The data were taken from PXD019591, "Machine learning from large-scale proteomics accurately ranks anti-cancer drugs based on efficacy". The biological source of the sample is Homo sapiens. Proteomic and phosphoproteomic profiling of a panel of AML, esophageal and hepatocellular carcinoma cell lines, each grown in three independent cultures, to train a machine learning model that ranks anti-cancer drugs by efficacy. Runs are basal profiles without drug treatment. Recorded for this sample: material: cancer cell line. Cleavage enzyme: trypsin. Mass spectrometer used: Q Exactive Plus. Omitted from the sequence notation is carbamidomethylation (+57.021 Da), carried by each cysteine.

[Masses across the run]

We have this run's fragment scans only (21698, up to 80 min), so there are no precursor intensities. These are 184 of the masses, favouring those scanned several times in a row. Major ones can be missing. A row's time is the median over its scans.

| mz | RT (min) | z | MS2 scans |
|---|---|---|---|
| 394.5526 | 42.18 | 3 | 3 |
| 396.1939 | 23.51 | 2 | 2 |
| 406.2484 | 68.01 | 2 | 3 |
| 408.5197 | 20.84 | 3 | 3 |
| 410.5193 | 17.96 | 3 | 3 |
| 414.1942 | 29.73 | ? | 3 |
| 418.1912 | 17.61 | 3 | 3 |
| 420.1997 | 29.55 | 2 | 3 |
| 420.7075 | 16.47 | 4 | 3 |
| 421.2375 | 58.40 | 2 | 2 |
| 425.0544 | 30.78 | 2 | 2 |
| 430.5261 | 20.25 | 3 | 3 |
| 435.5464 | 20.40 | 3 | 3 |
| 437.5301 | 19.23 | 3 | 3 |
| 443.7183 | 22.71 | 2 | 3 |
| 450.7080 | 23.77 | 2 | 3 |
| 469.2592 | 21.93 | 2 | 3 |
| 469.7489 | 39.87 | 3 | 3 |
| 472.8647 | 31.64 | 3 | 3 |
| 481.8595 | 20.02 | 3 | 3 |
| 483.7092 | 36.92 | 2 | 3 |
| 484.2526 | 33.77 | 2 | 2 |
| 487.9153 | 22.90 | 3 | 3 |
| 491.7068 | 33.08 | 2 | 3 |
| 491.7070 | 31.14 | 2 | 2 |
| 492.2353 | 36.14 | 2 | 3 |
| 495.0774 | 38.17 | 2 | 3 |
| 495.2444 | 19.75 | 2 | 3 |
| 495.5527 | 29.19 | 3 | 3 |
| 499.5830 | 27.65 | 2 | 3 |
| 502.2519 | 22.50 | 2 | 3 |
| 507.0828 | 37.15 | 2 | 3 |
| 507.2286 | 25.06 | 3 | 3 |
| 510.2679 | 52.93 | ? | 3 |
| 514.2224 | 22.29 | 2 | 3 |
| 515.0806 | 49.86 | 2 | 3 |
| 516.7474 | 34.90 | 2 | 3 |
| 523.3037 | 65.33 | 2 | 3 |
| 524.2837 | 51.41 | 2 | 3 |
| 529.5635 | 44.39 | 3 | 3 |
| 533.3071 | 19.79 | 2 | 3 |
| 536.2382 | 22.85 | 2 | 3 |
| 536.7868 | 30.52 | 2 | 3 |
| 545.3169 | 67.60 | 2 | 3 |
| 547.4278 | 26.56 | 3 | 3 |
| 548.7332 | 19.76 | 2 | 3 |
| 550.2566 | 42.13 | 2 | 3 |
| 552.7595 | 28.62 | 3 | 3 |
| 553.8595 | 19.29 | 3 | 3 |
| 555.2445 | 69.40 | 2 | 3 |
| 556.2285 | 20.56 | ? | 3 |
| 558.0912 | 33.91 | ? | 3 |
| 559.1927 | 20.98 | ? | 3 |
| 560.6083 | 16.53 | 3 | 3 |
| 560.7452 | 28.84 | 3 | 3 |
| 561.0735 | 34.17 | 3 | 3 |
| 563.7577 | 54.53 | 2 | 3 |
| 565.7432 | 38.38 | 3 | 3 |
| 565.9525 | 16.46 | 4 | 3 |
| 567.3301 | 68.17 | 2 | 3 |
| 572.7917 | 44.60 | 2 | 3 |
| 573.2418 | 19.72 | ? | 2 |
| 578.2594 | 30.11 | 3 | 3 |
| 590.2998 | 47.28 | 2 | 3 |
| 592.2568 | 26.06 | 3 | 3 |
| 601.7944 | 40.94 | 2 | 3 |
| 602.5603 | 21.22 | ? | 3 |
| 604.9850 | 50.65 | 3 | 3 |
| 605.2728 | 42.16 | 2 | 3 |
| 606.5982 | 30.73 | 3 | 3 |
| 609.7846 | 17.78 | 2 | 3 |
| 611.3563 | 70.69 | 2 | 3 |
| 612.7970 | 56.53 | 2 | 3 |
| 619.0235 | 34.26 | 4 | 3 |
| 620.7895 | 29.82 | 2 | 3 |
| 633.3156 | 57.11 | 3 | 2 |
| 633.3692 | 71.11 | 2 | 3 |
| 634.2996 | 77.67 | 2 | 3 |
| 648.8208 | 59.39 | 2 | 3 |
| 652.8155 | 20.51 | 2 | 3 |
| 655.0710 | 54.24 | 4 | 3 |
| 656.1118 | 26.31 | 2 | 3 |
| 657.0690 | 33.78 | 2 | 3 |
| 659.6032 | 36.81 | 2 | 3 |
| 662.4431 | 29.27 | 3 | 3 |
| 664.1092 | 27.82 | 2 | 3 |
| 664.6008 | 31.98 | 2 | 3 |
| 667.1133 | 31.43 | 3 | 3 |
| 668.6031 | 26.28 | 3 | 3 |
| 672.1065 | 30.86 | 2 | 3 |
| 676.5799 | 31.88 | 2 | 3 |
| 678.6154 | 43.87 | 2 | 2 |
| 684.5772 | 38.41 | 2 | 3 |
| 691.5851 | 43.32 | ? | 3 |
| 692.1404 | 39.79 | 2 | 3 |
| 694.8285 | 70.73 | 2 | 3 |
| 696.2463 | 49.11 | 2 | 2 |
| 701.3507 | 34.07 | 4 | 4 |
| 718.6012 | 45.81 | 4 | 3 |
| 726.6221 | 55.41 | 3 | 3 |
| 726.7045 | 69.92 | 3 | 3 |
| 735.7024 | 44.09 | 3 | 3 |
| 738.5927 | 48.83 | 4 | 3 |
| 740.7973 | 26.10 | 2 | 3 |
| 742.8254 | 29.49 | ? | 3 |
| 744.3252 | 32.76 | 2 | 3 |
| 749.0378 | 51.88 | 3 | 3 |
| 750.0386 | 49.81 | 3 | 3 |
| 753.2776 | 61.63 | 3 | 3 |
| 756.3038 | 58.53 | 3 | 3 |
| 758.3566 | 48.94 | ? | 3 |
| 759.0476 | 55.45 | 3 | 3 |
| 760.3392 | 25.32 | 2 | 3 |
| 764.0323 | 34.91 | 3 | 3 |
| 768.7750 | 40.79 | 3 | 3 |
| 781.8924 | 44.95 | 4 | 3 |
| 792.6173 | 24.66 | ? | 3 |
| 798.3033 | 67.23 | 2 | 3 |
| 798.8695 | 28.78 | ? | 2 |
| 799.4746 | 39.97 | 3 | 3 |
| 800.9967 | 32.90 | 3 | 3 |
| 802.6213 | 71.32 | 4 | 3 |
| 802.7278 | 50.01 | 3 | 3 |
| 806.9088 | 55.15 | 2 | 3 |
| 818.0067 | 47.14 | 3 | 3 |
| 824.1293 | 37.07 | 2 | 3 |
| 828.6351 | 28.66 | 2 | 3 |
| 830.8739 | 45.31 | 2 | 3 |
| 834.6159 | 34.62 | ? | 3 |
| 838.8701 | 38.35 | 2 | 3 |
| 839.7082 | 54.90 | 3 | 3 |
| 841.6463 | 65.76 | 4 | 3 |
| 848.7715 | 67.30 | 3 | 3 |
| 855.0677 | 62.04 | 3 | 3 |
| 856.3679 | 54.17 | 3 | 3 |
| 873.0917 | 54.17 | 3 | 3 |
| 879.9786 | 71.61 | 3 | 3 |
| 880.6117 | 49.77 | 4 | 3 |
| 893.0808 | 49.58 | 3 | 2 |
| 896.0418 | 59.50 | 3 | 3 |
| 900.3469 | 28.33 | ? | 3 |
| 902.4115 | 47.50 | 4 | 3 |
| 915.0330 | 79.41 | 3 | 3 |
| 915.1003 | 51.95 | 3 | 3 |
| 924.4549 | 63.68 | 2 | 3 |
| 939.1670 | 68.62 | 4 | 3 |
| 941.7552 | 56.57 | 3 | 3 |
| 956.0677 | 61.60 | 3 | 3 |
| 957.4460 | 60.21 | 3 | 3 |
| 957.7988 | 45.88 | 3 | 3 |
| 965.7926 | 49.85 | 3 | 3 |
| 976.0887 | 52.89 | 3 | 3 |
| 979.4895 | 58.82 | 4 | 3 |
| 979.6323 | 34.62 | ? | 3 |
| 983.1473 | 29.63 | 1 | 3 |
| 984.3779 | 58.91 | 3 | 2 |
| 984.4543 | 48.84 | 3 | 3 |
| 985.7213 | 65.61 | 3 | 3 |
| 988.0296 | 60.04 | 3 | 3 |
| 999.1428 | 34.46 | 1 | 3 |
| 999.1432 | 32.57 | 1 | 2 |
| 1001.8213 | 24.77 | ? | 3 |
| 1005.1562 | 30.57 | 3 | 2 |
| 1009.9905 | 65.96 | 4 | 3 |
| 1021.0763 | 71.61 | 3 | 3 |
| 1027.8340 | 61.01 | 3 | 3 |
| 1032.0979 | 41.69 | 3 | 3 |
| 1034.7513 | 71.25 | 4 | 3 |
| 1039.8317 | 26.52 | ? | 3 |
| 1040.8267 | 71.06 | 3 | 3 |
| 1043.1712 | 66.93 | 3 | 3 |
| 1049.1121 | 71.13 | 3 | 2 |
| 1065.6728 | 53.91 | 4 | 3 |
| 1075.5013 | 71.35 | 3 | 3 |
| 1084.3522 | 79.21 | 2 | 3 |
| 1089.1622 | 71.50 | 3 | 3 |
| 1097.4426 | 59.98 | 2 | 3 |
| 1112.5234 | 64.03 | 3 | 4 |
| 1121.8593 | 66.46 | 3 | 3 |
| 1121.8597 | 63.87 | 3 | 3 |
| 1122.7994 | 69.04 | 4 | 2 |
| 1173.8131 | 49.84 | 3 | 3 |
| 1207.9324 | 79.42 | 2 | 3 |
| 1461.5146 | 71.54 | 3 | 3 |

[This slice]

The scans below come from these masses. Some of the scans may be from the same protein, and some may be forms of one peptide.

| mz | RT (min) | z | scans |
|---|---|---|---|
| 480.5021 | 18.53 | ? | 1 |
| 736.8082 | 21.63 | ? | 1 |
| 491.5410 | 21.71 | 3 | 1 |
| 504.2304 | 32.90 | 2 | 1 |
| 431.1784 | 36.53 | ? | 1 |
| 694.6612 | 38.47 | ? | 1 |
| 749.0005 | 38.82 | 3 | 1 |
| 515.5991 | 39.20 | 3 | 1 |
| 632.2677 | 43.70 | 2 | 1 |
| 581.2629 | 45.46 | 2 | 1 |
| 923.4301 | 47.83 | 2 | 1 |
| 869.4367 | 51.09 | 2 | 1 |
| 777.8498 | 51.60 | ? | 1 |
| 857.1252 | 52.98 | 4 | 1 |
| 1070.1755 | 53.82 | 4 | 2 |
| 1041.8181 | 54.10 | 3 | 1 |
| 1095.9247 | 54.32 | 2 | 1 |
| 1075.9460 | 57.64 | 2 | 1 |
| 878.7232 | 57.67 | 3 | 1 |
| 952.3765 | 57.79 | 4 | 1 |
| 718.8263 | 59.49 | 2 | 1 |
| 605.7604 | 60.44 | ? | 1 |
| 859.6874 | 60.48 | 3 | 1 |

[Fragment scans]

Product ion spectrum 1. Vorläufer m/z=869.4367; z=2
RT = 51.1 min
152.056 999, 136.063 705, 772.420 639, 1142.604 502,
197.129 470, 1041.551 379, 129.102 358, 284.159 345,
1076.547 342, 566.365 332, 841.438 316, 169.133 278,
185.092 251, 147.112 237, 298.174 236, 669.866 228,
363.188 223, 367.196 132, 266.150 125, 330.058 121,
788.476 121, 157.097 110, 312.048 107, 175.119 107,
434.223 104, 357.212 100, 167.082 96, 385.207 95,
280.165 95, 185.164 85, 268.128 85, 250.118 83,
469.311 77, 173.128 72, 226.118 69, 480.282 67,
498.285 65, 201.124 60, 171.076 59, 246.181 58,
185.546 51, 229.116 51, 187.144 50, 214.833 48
Likeliest peptide: LTSPVTSIS[Phospho]PIQASEK (probable)
From: BRCA2-interacting transcriptional repressor EMSY (EMSY, Q7Z589)
Fragment ions: 129.102 y1-18 | 147.112 y1 | 187.144 a2 | 197.129 b2-18 | 280.165 internal PVT-18 | 284.159 b3-18 | 298.174 internal PVT | 363.188 y3 | 385.207 internal TSPV | 434.223 y4 | 480.282 b5-18 | 498.285 b5 | 669.866 y13-98^2 | 772.420 y7 | 841.438 y8-98 | 1041.551 y10-98 | 1142.604 y11-98

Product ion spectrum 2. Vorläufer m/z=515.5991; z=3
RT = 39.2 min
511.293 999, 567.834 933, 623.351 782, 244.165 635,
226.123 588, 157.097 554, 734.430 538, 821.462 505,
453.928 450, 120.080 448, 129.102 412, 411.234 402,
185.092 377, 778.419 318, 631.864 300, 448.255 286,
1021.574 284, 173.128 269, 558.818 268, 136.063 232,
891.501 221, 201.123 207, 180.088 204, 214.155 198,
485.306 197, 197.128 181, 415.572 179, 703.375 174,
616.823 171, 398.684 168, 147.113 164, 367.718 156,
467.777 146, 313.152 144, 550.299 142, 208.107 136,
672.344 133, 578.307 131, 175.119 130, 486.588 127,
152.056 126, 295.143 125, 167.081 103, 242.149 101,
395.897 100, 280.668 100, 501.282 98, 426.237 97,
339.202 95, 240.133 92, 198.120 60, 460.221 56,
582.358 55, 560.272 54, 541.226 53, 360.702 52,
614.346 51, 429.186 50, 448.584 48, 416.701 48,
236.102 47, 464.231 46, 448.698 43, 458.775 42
Likeliest peptide: SPQLSLSPRPAS[Phospho]PK (confident)
From: Protein Wiz (WIZ, O95785)
Fragment ions: 129.102 y1-18 | 147.113 y1 | 157.097 a2 | 167.081 b2-18 | 173.128 internal LS-28 | 185.092 b2 | 201.123 internal LS | 214.155 internal QL-28 | 242.149 internal QL | 244.165 y2 | 295.143 b3-18 | 313.152 b3 | 339.202 internal PQL | 367.718 y7-98^2 | 411.234 y8-98^2 | 416.701 y7^2 | 426.237 b4 | 460.221 y8^2 | 467.777 y9-98^2 | 486.588 y13^3 | 511.293 y10-98^2 | 558.818 b11-18^2 | 560.272 y10^2 | 567.834 y11-98^2 | 616.823 y11^2 | 631.864 y12-98^2 | 672.344 y12-17^2 | 734.430 y7-98 | 821.462 y8-98 | 1021.574 y10-98

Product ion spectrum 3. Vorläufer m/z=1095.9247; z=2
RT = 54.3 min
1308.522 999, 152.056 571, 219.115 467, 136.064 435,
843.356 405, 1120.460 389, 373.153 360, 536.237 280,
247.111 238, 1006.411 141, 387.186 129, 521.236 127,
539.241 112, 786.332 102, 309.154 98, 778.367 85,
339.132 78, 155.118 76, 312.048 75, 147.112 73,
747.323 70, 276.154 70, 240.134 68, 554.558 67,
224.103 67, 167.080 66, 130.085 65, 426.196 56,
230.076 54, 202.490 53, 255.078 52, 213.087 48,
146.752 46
Likeliest peptide: M[Oxidation]VGS[Phospho]PDTVGMNYGSYMEEK (probable); else M[Oxidation]VGSPDT[Phospho]VGMNYGSYMEEK (unlikely)
Positional isomers that this scan does not fully resolve.
From: Transcriptional regulator ERG (ERG, P11308)
Fragment ions (best match): 130.085 y1-17 | 147.112 y1 | 213.087 internal PD | 219.115 a2 | 240.134 b3-64 | 247.111 b2 | 276.154 y2 | 373.153 b4-98 | 387.186 y3-18 | 536.237 y4 | 786.332 y6 | 843.356 y7 | 1006.411 y8 | 1120.460 y9 | 1308.522 y11

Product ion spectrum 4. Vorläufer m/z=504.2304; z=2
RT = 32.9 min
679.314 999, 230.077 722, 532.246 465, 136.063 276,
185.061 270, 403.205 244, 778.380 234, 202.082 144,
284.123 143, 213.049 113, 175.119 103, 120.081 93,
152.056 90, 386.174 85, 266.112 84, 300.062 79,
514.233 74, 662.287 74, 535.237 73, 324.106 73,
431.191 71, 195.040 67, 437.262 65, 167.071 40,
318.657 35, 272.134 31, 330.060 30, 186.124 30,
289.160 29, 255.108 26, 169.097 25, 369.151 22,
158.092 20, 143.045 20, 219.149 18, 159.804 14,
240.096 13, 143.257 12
Likeliest peptide: DNVFENNR (confident)
From: MICAL-like protein 1 (MICALL1, Q8N3F8)
Fragment ions: 120.081 F immonium | 158.092 y1-17 | 175.119 y1 | 202.082 a2 | 213.049 b2-17 | 230.077 b2 | 272.134 y2-17 | 289.160 y2 | 386.174 y3-17 | 403.205 y3 | 514.233 y4-18 | 532.246 y4 | 662.287 y5-17 | 679.314 y5 | 778.380 y6

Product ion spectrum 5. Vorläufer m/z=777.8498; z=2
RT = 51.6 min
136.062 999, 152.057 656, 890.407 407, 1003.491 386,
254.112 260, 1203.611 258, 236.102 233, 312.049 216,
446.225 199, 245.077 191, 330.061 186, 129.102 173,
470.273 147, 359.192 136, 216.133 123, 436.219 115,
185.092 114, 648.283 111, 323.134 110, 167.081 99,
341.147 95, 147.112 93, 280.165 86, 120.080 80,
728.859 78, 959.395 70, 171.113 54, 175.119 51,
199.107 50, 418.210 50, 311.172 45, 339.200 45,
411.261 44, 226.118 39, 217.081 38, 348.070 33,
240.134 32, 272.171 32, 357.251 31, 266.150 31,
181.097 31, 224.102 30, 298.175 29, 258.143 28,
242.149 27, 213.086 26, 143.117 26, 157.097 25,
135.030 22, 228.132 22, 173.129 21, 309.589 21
Likeliest peptide: SS[Phospho]PSLLIESDSPDK (possible); else S[Phospho]SPSLLIESDSPDK (possible)
Positional isomers that this scan does not fully resolve.
From: FYVE, RhoGEF and PH domain-containing protein 5 (FGD5, Q6ZNL6)
Fragment ions (best match): 129.102 y1-18 | 147.112 y1 | 254.112 b3-98 | 280.165 internal PSL-18 | 298.175 internal PSL | 341.147 b4-98 | 359.192 y3 | 411.261 internal PSLL | 446.225 y4 | 648.283 y6 | 728.859 p-98^2 | 890.407 y8 | 1003.491 y9 | 1203.611 y11

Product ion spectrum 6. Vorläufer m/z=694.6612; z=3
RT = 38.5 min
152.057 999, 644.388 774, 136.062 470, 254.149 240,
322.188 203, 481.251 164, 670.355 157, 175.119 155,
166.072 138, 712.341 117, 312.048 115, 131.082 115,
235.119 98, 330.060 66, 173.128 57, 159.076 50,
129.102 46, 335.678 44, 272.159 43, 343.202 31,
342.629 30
Likeliest peptide: ASIANSDGPTAGSQT[Phospho]PPFKR (possible); else ASIANSDGPTAGS[Phospho]QTPPFKR (unlikely); else ASIANSDGPT[Phospho]AGSQTPPFKR (unlikely)
Positional isomers that this scan does not fully resolve.
From: Phosphatase and actin regulator 2 (PHACTR2, O75167)
Fragment ions (best match): 131.082 a2 | 159.076 b2 | 175.119 y1 | 254.149 b3-18 | 272.159 b3 | 644.388 y5 | 712.341 y13^2

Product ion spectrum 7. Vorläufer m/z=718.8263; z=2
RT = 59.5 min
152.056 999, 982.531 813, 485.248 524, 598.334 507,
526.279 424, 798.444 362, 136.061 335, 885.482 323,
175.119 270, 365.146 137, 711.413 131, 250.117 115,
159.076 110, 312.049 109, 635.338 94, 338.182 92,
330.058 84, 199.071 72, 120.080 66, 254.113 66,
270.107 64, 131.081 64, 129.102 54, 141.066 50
Likeliest peptide: ASES[Phospho]PSSLIFYR (confident)
From: FYVE, RhoGEF and PH domain-containing protein 5 (FGD5, Q6ZNL6)
Fragment ions: 120.080 F immonium | 131.081 a2 | 141.066 b2-18 | 159.076 b2 | 175.119 y1 | 270.107 b3-18 | 338.182 y2 | 485.248 y3 | 526.279 y9-98^2 | 598.334 y4 | 711.413 y5 | 798.444 y6 | 885.482 y7 | 982.531 y8

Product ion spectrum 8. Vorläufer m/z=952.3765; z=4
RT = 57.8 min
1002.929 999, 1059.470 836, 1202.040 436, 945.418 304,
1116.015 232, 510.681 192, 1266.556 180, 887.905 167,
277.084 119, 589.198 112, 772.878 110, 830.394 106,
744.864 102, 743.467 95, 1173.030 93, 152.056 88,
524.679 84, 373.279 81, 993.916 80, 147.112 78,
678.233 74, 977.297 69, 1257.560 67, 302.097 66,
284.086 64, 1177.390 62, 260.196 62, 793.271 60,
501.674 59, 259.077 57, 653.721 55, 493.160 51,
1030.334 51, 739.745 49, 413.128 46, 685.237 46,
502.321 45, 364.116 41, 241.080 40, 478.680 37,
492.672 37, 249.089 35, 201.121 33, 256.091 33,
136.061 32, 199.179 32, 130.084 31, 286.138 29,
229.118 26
Likeliest peptide: M[Oxidation]ESEGGADDS[Phospho]AEEGDLLDDDDNEDRGDDQLELIK (confident)
From: Heterogeneous nuclear ribonucleoproteins C1/C2 (HNRNPC, P07910)
Fragment ions: 130.084 y1-17 | 147.112 y1 | 201.121 internal DL-28 | 229.118 internal DL | 249.089 a2 | 259.077 b2-18 | 260.196 y2 | 277.084 b2 | 286.138 internal GDL | 302.097 internal ADD | 364.116 b3 | 373.279 y3 | 493.160 b4 | 502.321 y4 | 678.233 b7 | 743.467 y6 | 772.878 y13^2 | 793.271 b8 | 830.394 y14^2 | 887.905 y15^2 | 945.418 y16^2 | 1002.929 y17^2 | 1059.470 y18^2 | 1116.015 y19^2 | 1177.390 b12-98 | 1202.040 y21^2 | 1257.560 y22-18^2 | 1266.556 y22^2

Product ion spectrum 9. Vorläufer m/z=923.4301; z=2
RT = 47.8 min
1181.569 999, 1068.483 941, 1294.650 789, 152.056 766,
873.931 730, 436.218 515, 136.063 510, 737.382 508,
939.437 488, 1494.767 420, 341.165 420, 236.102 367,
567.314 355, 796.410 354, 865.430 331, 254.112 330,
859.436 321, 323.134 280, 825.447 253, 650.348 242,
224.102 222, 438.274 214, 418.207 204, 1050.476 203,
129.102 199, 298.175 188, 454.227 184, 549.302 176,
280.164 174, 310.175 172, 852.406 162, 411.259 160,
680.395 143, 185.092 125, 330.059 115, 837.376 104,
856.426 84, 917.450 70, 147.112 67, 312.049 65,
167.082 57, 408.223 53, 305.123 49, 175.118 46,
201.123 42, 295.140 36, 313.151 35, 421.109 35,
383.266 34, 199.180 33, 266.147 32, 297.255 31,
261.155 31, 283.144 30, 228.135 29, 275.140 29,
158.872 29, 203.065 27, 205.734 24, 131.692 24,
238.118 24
Likeliest peptide: S[Phospho]SPSLLIESDSPDKYK (possible); else SS[Phospho]PSLLIESDSPDKYK (unlikely)
Positional isomers that this scan does not fully resolve.
From: FYVE, RhoGEF and PH domain-containing protein 5 (FGD5, Q6ZNL6)
Fragment ions (best match): 129.102 y1-18 | 147.112 y1 | 167.082 internal SP-18 | 185.092 internal SP | 201.123 internal SL | 203.065 internal SD | 254.112 b3-98 | 280.164 internal PSL-18 | 298.175 internal PSL | 310.175 y2 | 411.259 internal PSLL | 421.109 b4-18 | 438.274 y3 | 454.227 b5-98 | 567.314 b6-98 | 650.348 y5 | 680.395 b7-98 | 737.382 y6 | 796.410 y14^2 | 852.406 y7 | 939.437 y8 | 1050.476 y9-18 | 1068.483 y9 | 1181.569 y10 | 1294.650 y11 | 1494.767 y13

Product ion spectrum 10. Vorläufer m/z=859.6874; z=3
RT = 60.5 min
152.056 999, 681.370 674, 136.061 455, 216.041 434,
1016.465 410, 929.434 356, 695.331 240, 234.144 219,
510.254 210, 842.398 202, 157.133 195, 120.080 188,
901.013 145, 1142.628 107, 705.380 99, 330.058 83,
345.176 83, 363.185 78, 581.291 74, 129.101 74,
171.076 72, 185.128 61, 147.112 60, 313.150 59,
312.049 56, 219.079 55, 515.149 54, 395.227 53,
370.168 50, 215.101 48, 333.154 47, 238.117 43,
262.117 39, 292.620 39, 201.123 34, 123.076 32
Likeliest peptide: ALS[Phospho]TANENDGYVDMSSFNAFESK (possible); else ALSTANENDGY[Phospho]VDMSSFNAFESK (unlikely); else ALST[Phospho]ANENDGYVDMSSFNAFESK (unlikely)
Positional isomers that this scan does not fully resolve.
From: FYVE, RhoGEF and PH domain-containing protein 5 (FGD5, Q6ZNL6)
Fragment ions (best match): 120.080 F immonium | 129.101 y1-18 | 147.112 y1 | 157.133 a2 | 185.128 b2 | 234.144 y2 | 333.154 internal FNA | 345.176 y3-18 | 363.185 y3 | 510.254 y4 | 581.291 y5 | 695.331 y6 | 842.398 y7 | 929.434 y8 | 1016.465 y9

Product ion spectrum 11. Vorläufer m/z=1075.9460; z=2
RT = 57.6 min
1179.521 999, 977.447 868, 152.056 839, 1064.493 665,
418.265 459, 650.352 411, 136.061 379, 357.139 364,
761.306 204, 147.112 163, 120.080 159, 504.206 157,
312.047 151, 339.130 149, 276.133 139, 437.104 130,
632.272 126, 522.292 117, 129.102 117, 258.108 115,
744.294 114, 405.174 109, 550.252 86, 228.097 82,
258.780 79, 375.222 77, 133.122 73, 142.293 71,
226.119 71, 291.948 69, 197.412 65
Likeliest peptide: S[Phospho]ASEFQELDSPDDTMGTIK (possible); else SAS[Phospho]EFQELDSPDDTMGTIK (possible)
Positional isomers that this scan does not fully resolve.
From: Mitogen-activated protein kinase kinase kinase kinase 2 (MAP4K2, Q12851)
Fragment ions (best match): 120.080 F immonium | 129.102 y1-18 | 147.112 y1 | 228.097 b3-98 | 258.108 internal QE | 276.133 internal FQ | 357.139 b4-98 | 405.174 internal EFQ | 418.265 y4 | 437.104 b4-18 | 504.206 b5-98 | 632.272 b6-98 | 650.352 y6 | 761.306 b7-98 | 977.447 y9 | 1064.493 y10 | 1179.521 y11

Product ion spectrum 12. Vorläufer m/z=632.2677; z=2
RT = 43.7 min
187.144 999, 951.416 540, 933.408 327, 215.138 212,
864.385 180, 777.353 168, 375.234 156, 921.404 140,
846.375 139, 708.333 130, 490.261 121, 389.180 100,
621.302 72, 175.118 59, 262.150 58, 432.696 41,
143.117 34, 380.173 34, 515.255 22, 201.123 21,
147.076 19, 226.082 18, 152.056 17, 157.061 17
Likeliest peptide: TLSSS[Phospho]SMDLSR (probable)
From: Kinesin light chain 2 (KLC2, Q9H0B6)
Fragment ions: 175.118 y1 | 187.144 a2 | 201.123 internal LS | 215.138 b2 | 262.150 y2 | 375.234 y3 | 389.180 y7-98^2 | 432.696 y8-98^2 | 490.261 y4 | 621.302 y5 | 708.333 y6 | 777.353 y7-98 | 864.385 y8-98 | 951.416 y9-98

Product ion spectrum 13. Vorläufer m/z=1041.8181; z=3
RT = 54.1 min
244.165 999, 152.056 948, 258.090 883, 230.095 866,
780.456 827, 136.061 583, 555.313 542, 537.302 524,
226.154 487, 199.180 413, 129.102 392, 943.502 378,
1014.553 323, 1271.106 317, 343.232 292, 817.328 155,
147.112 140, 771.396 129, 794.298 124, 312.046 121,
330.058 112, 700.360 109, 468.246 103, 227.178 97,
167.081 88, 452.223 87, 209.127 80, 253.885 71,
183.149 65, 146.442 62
Likeliest peptide: ILPCPTSEDTADLAGCS[Phospho]LQAYPKPDVPK (likely)
From: Hemogen (HEMGN, Q9BXL5), if the peptide is right
Fragment ions: 129.102 y1-18 | 147.112 y1 | 199.180 a2 | 226.154 y2-18 | 227.178 b2 | 230.095 internal PC-28 | 244.165 y2 | 258.090 internal PC | 343.232 y3 | 537.302 y5-18 | 555.313 y5 | 771.396 y14-98^2 | 780.456 y7 | 1014.553 y9

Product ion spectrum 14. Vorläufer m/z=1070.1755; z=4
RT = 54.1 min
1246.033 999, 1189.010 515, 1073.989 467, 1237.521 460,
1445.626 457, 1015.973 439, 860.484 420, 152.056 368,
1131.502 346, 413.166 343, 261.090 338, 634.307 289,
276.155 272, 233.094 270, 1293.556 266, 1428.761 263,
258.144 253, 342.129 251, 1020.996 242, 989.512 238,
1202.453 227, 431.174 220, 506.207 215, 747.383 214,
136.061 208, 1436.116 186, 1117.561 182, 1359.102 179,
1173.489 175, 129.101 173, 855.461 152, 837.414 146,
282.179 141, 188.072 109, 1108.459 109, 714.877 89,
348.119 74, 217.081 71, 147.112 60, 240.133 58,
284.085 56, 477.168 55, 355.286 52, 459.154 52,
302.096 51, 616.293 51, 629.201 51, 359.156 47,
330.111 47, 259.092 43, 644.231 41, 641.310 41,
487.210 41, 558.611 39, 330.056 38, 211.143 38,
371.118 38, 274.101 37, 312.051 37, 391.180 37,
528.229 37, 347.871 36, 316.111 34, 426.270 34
Likeliest peptide: MESEGGADDS[Phospho]AEEGDLLDDDDNEDRGDDQLELIKDDEK (probable); else MES[Phospho]EGGADDSAEEGDLLDDDDNEDRGDDQLELIKDDEK (unlikely)
Positional isomers that this scan does not fully resolve.
From: Heterogeneous nuclear ribonucleoproteins C1/C2 (HNRNPC, P07910)
Fragment ions (best match): 129.101 y1-18 | 147.112 y1 | 217.081 internal ES | 233.094 a2 | 258.144 y2-18 | 259.092 internal EE | 261.090 b2 | 274.101 internal SEG | 276.155 y2 | 302.096 internal ADD | 316.111 internal EEG | 330.111 b3-18 | 348.119 b3 | 359.156 internal KDD | 391.180 y3 | 459.154 b4-18 | 477.168 b4 | 506.207 y4 | 558.611 y14^3 | 616.293 y5-18 | 634.307 y5 | 644.231 b7-18 | 747.383 y6 | 837.414 y14^2 | 860.484 y7 | 989.512 y8 | 1073.989 y18^2 | 1131.502 y19^2 | 1189.010 y20^2 | 1237.521 y21-18^2 | 1445.626 y25^2

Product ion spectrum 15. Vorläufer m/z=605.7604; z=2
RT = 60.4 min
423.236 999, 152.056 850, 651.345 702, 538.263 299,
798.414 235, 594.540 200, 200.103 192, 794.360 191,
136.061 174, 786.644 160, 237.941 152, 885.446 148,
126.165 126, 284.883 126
Likeliest peptide: GS[Phospho]TSFLDTRF (likely); else GST[Phospho]SFLDTRF (unlikely)
Positional isomers that this scan does not fully resolve.
From: Carabin (TBC1D10C, Q8IV04)
Fragment ions (best match): 423.236 y3 | 538.263 y4 | 651.345 y5 | 798.414 y6 | 885.446 y7

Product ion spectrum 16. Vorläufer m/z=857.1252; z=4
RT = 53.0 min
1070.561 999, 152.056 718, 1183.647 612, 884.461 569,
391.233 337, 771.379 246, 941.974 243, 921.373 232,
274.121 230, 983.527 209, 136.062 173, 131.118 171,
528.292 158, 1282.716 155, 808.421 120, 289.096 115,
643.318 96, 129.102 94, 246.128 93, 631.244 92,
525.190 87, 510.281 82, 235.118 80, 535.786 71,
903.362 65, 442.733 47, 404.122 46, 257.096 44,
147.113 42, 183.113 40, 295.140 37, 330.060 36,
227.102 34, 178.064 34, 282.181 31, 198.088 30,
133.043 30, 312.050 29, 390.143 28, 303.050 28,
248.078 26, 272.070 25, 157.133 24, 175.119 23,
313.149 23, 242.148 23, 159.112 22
Likeliest peptide: ICQDM[Oxidation]KEPEDNS[Phospho]PNTCQVISVIQDHPFK (probable)
From: Hemogen (HEMGN, Q9BXL5)
Fragment ions: 129.102 y1-18 | 133.043 C(cam) immonium | 147.113 y1 | 227.102 internal EP | 235.118 internal HP | 242.148 internal IQ | 246.128 a2 | 274.121 b2 | 289.096 internal CQ | 295.140 internal PNT-18 | 313.149 internal PNT | 390.143 internal TCQ | 391.233 y3 | 404.122 internal CQD | 442.733 y7^2 | 510.281 y4-18 | 528.292 y4 | 535.786 y9^2 | 643.318 y5 | 771.379 y6 | 884.461 y7 | 903.362 b7-18 | 921.373 b7 | 941.974 y16^2 | 983.527 y8 | 1070.561 y9 | 1183.647 y10 | 1282.716 y11

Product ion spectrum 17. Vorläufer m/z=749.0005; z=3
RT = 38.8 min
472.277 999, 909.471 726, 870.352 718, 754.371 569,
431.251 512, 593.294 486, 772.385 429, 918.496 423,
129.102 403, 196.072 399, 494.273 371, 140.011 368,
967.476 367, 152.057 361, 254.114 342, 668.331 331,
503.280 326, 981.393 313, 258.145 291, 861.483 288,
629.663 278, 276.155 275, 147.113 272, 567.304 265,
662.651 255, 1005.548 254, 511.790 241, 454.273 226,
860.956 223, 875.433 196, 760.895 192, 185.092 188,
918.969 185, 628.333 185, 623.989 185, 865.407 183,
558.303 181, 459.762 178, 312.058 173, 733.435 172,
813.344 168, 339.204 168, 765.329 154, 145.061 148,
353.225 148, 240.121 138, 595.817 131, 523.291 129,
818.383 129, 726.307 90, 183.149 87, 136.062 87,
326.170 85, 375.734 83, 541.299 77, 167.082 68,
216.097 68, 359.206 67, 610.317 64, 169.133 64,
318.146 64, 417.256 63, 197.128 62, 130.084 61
Likeliest peptide: GSS[Phospho]PSIRPIQGSQGSSS[Phospho]PVEK (probable); else GSS[Phospho]PSIRPIQGSQGSS[Phospho]SPVEK (unlikely)
Positional isomers that this scan does not fully resolve.
From: Ubiquitin carboxyl-terminal hydrolase BAP1 (BAP1, Q92560)
Fragment ions (best match): 129.102 y1-18 | 145.061 b2 | 147.113 y1 | 258.145 y2-18 | 276.155 y2 | 312.058 b3 | 326.170 internal PVE | 339.204 internal PIQ | 454.273 y4-18 | 472.277 y4 | 503.280 b10-98^2 | 541.299 y5-98 | 628.333 y6-98 | 726.307 y6 | 765.329 b7 | 772.385 y8-98 | 813.344 y7 | 870.352 y8 | 875.433 y16^2 | 918.496 y18-98^2 | 967.476 y18^2 | 981.393 y9-17 | 1005.548 b10-98

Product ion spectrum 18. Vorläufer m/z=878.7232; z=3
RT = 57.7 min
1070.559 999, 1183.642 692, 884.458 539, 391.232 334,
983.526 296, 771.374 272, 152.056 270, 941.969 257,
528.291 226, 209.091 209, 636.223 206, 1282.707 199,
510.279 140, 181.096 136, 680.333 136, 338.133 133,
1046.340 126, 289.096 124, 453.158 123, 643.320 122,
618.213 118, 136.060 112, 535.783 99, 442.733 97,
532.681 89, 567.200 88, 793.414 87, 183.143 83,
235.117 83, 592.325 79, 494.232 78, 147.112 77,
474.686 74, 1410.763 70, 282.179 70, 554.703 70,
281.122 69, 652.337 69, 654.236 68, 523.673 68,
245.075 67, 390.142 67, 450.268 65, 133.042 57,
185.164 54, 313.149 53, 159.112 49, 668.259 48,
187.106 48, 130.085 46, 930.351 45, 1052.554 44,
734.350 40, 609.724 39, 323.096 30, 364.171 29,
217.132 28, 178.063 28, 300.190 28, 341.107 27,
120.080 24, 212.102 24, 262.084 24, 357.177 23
Against scan 16, this peptide measures about 791.32 Da lighter. Recurring here: scan 16's y7, y7^2, y8, y9, y9^2, y10, y11 and y16^2.
Likeliest peptide: EPEDNS[Phospho]PNTCQVISVIQDHPFK (confident)
From: Hemogen (HEMGN, Q9BXL5)
Fragment ions: 120.080 F immonium | 130.085 y1-17 | 133.042 C(cam) immonium | 147.112 y1 | 159.112 internal SV-28 | 187.106 internal SV | 209.091 b2-18 | 212.102 internal PN | 235.117 internal HP | 245.075 internal ED | 262.084 internal TC | 282.179 internal VIS-18 | 289.096 internal CQ | 300.190 internal VIS | 313.149 internal PNT | 338.133 b3-18 | 357.177 internal IQD | 390.142 internal TCQ | 391.232 y3 | 442.733 y7^2 | 453.158 b4-18 | 494.232 internal IQDH | 510.279 y4-18 | 528.291 y4 | 535.783 y9^2 | 567.200 b5-18 | 592.325 y10^2 | 643.320 y5 | 654.236 b6-98 | 771.374 y6 | 884.458 y7 | 941.969 y16^2 | 983.526 y8 | 1046.340 b9-18 | 1052.554 y9-18 | 1070.559 y9 | 1183.642 y10 | 1282.707 y11 | 1410.763 y12

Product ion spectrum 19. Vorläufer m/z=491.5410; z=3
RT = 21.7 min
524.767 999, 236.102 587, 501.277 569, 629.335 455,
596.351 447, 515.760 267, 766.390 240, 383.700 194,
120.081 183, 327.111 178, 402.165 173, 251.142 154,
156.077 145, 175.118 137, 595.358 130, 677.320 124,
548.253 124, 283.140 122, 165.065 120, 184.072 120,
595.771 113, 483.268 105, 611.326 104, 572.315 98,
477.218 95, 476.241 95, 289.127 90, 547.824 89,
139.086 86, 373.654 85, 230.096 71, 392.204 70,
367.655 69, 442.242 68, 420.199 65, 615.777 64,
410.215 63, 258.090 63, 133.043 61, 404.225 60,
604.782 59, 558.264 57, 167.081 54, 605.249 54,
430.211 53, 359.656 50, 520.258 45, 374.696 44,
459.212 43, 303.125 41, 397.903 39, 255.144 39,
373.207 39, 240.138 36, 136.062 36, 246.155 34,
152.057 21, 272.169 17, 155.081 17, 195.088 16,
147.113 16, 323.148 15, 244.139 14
Likeliest peptide: S[Phospho]PCPGQHGAPASAR (confident)
From: Transmembrane channel-like protein 8 (TMC8, Q8IU68)
Fragment ions: 133.043 C(cam) immonium | 155.081 internal PG | 167.081 b2-98 | 175.118 y1 | 195.088 internal HG | 230.096 internal PC-28 | 246.155 y2 | 251.142 y5^2 | 258.090 internal PC | 283.140 internal PGQ | 323.148 internal GQH | 327.111 b3-98 | 373.654 b7-98^2 | 374.696 y8-18^2 | 383.700 y8^2 | 402.165 b8-98^2 | 404.225 y4 | 420.199 internal PGQH | 476.241 y10^2 | 477.218 internal PGQHG | 483.268 y5-18 | 501.277 y5 | 515.760 y11-18^2 | 524.767 y11^2 | 548.253 internal PGQHGA | 572.315 y6 | 595.771 y12-18^2 | 604.782 y12^2 | 611.326 y7-18 | 629.335 y7 | 766.390 y8

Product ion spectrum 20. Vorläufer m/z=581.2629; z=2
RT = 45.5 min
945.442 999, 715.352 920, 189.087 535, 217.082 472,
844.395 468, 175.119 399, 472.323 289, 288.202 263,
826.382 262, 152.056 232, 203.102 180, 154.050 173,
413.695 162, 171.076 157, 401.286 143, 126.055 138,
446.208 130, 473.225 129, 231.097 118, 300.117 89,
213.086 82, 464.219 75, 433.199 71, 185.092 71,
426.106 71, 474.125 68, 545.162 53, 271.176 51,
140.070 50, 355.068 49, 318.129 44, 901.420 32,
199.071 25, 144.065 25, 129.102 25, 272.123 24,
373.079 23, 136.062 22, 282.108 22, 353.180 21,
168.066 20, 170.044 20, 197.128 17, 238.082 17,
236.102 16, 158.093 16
Likeliest peptide: SETEY[Phospho]ALLR (confident)
From: Germinal center-associated signaling and motility-like protein (GCSAML, Q5JQS6)
Fragment ions: 158.093 y1-17 | 175.119 y1 | 189.087 a2 | 199.071 b2-18 | 203.102 internal ET-28 | 213.086 internal ET-18 | 217.082 b2 | 231.097 internal ET | 271.176 y2-17 | 288.202 y2 | 300.117 b3-18 | 318.129 b3 | 355.068 internal EY[Phospho]-18 | 373.079 internal EY[Phospho] | 401.286 y3 | 413.695 y6-18^2 | 464.219 y7-18^2 | 472.323 y4 | 473.225 y7^2 | 474.125 internal TEY[Phospho] | 545.162 internal TEY[Phospho]A | 715.352 y5 | 826.382 y6-18 | 844.395 y6 | 945.442 y7

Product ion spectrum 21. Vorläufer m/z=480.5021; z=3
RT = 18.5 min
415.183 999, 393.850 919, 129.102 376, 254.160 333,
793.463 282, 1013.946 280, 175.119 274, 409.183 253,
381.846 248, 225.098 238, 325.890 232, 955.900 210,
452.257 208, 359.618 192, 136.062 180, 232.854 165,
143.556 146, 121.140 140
Likeliest peptide: HSHSHS[Phospho]PM[Oxidation]S[Phospho]TR (unlikely); else HSHS[Phospho]HS[Phospho]PM[Oxidation]STR (unlikely); else HSHSHS[Phospho]PM[Oxidation]ST[Phospho]R (unlikely)
Positional isomers that this scan does not fully resolve.
From: Transformer-2 protein homolog beta (TRA2B, P62995), if the peptide is right
Fragment ions (best match): 175.119 y1 | 225.098 b2

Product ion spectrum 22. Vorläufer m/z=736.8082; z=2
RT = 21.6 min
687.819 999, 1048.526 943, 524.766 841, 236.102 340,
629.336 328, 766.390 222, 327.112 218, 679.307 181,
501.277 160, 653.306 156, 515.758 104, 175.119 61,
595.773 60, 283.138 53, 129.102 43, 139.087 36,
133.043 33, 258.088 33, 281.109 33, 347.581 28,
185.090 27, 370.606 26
The same neutral mass as scan 19, at another charge and at about the same time. The peaks in common include scan 19's y1, y5, y7, y8 and y11^2.
Likeliest peptide: S[Phospho]PCPGQHGAPASAR (probable)
From: Transmembrane channel-like protein 8 (TMC8, Q8IU68)
Fragment ions: 133.043 C(cam) immonium | 175.119 y1 | 258.088 internal PC | 283.138 internal PGQ | 327.112 b3-98 | 501.277 y5 | 515.758 y11-18^2 | 524.766 y11^2 | 595.773 y12-18^2 | 629.336 y7 | 653.306 y13^2 | 687.819 p-98^2 | 766.390 y8 | 1048.526 y11

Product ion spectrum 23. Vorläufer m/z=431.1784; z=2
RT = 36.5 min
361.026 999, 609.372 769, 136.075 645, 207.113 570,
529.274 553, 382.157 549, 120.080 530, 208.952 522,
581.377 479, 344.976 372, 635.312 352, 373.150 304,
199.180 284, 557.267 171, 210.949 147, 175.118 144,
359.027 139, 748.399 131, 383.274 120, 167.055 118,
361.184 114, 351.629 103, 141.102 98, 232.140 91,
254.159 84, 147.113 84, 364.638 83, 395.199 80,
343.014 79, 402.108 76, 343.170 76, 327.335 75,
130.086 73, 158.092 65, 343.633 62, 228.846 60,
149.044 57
Likeliest peptide: SFS[Phospho]VEGR (probable); else S[Phospho]FSVEGR (unlikely)
Positional isomers that this scan does not fully resolve.
From: FYVE, RhoGEF and PH domain-containing protein 5 (FGD5, Q6ZNL6)
Fragment ions (best match): 120.080 F immonium | 158.092 y1-17 | 175.118 y1 | 207.113 a2 | 232.140 y2 | 343.170 y3-18 | 361.184 y3 | 402.108 b3 | 529.274 y5-98

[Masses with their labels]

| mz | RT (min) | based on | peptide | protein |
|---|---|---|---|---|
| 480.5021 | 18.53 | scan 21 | HSHSHS[Phospho]PM[Oxidation]S[Phospho]TR (only a guess) | TRA2B, if the peptide is right |
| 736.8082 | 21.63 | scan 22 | S[Phospho]PCPGQHGAPASAR | TMC8 |
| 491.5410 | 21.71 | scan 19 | S[Phospho]PCPGQHGAPASAR | TMC8 |
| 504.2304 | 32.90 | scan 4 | DNVFENNR | MICALL1 |
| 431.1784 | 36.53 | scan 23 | SFS[Phospho]VEGR (site uncertain) | FGD5 |
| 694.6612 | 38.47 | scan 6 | ASIANSDGPTAGSQT[Phospho]PPFKR (site uncertain) | PHACTR2 |
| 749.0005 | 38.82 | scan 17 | GSS[Phospho]PSIRPIQGSQGSSS[Phospho]PVEK (site uncertain) | BAP1 |
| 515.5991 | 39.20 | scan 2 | SPQLSLSPRPAS[Phospho]PK | WIZ |
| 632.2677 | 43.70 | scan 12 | TLSSS[Phospho]SMDLSR | KLC2 |
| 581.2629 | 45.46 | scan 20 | SETEY[Phospho]ALLR | GCSAML |
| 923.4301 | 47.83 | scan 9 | S[Phospho]SPSLLIESDSPDKYK (site uncertain) | FGD5 |
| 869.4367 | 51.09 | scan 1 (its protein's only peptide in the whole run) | LTSPVTSIS[Phospho]PIQASEK | EMSY (rests on one peptide) |
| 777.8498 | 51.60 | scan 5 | SS[Phospho]PSLLIESDSPDK (site uncertain) | FGD5 |
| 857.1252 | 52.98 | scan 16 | ICQDM[Oxidation]KEPEDNS[Phospho]PNTCQVISVIQDHPFK | HEMGN |
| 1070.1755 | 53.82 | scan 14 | MESEGGADDS[Phospho]AEEGDLLDDDDNEDRGDDQLELIKDDEK (site uncertain) | HNRNPC |
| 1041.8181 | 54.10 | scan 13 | ILPCPTSEDTADLAGCS[Phospho]LQAYPKPDVPK (uncertain) | HEMGN, if the peptide is right |
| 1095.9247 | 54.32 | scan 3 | M[Oxidation]VGS[Phospho]PDTVGMNYGSYMEEK (site uncertain) | ERG |
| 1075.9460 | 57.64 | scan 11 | S[Phospho]ASEFQELDSPDDTMGTIK (site uncertain) | MAP4K2 |
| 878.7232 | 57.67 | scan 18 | EPEDNS[Phospho]PNTCQVISVIQDHPFK | HEMGN |
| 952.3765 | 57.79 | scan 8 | M[Oxidation]ESEGGADDS[Phospho]AEEGDLLDDDDNEDRGDDQLELIK | HNRNPC |
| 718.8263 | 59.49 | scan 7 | ASES[Phospho]PSSLIFYR | FGD5 |
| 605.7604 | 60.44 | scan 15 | GS[Phospho]TSFLDTRF (site uncertain) | TBC1D10C |
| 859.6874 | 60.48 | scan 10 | ALS[Phospho]TANENDGYVDMSSFNAFESK (site uncertain) | FGD5 |

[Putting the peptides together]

- Scans 5, 7, 9, 10 and 23: 5 peptides of FYVE, RhoGEF and PH domain-containing protein 5 (FGD5, Q6ZNL6). These scans cover residues 550-556, 632-647, 715-726 and 810-832 of its 1462 residues.
- Scans 8 and 14: 2 peptides of Heterogeneous nuclear ribonucleoproteins C1/C2 (HNRNPC, P07910). These scans cover residues 251-288 of its 306 residues.
- Scans 16 and 18: 2 peptides of Hemogen (HEMGN, Q9BXL5). These scans cover residues 190-217 of its 484 residues. Scan 13 may belong here too.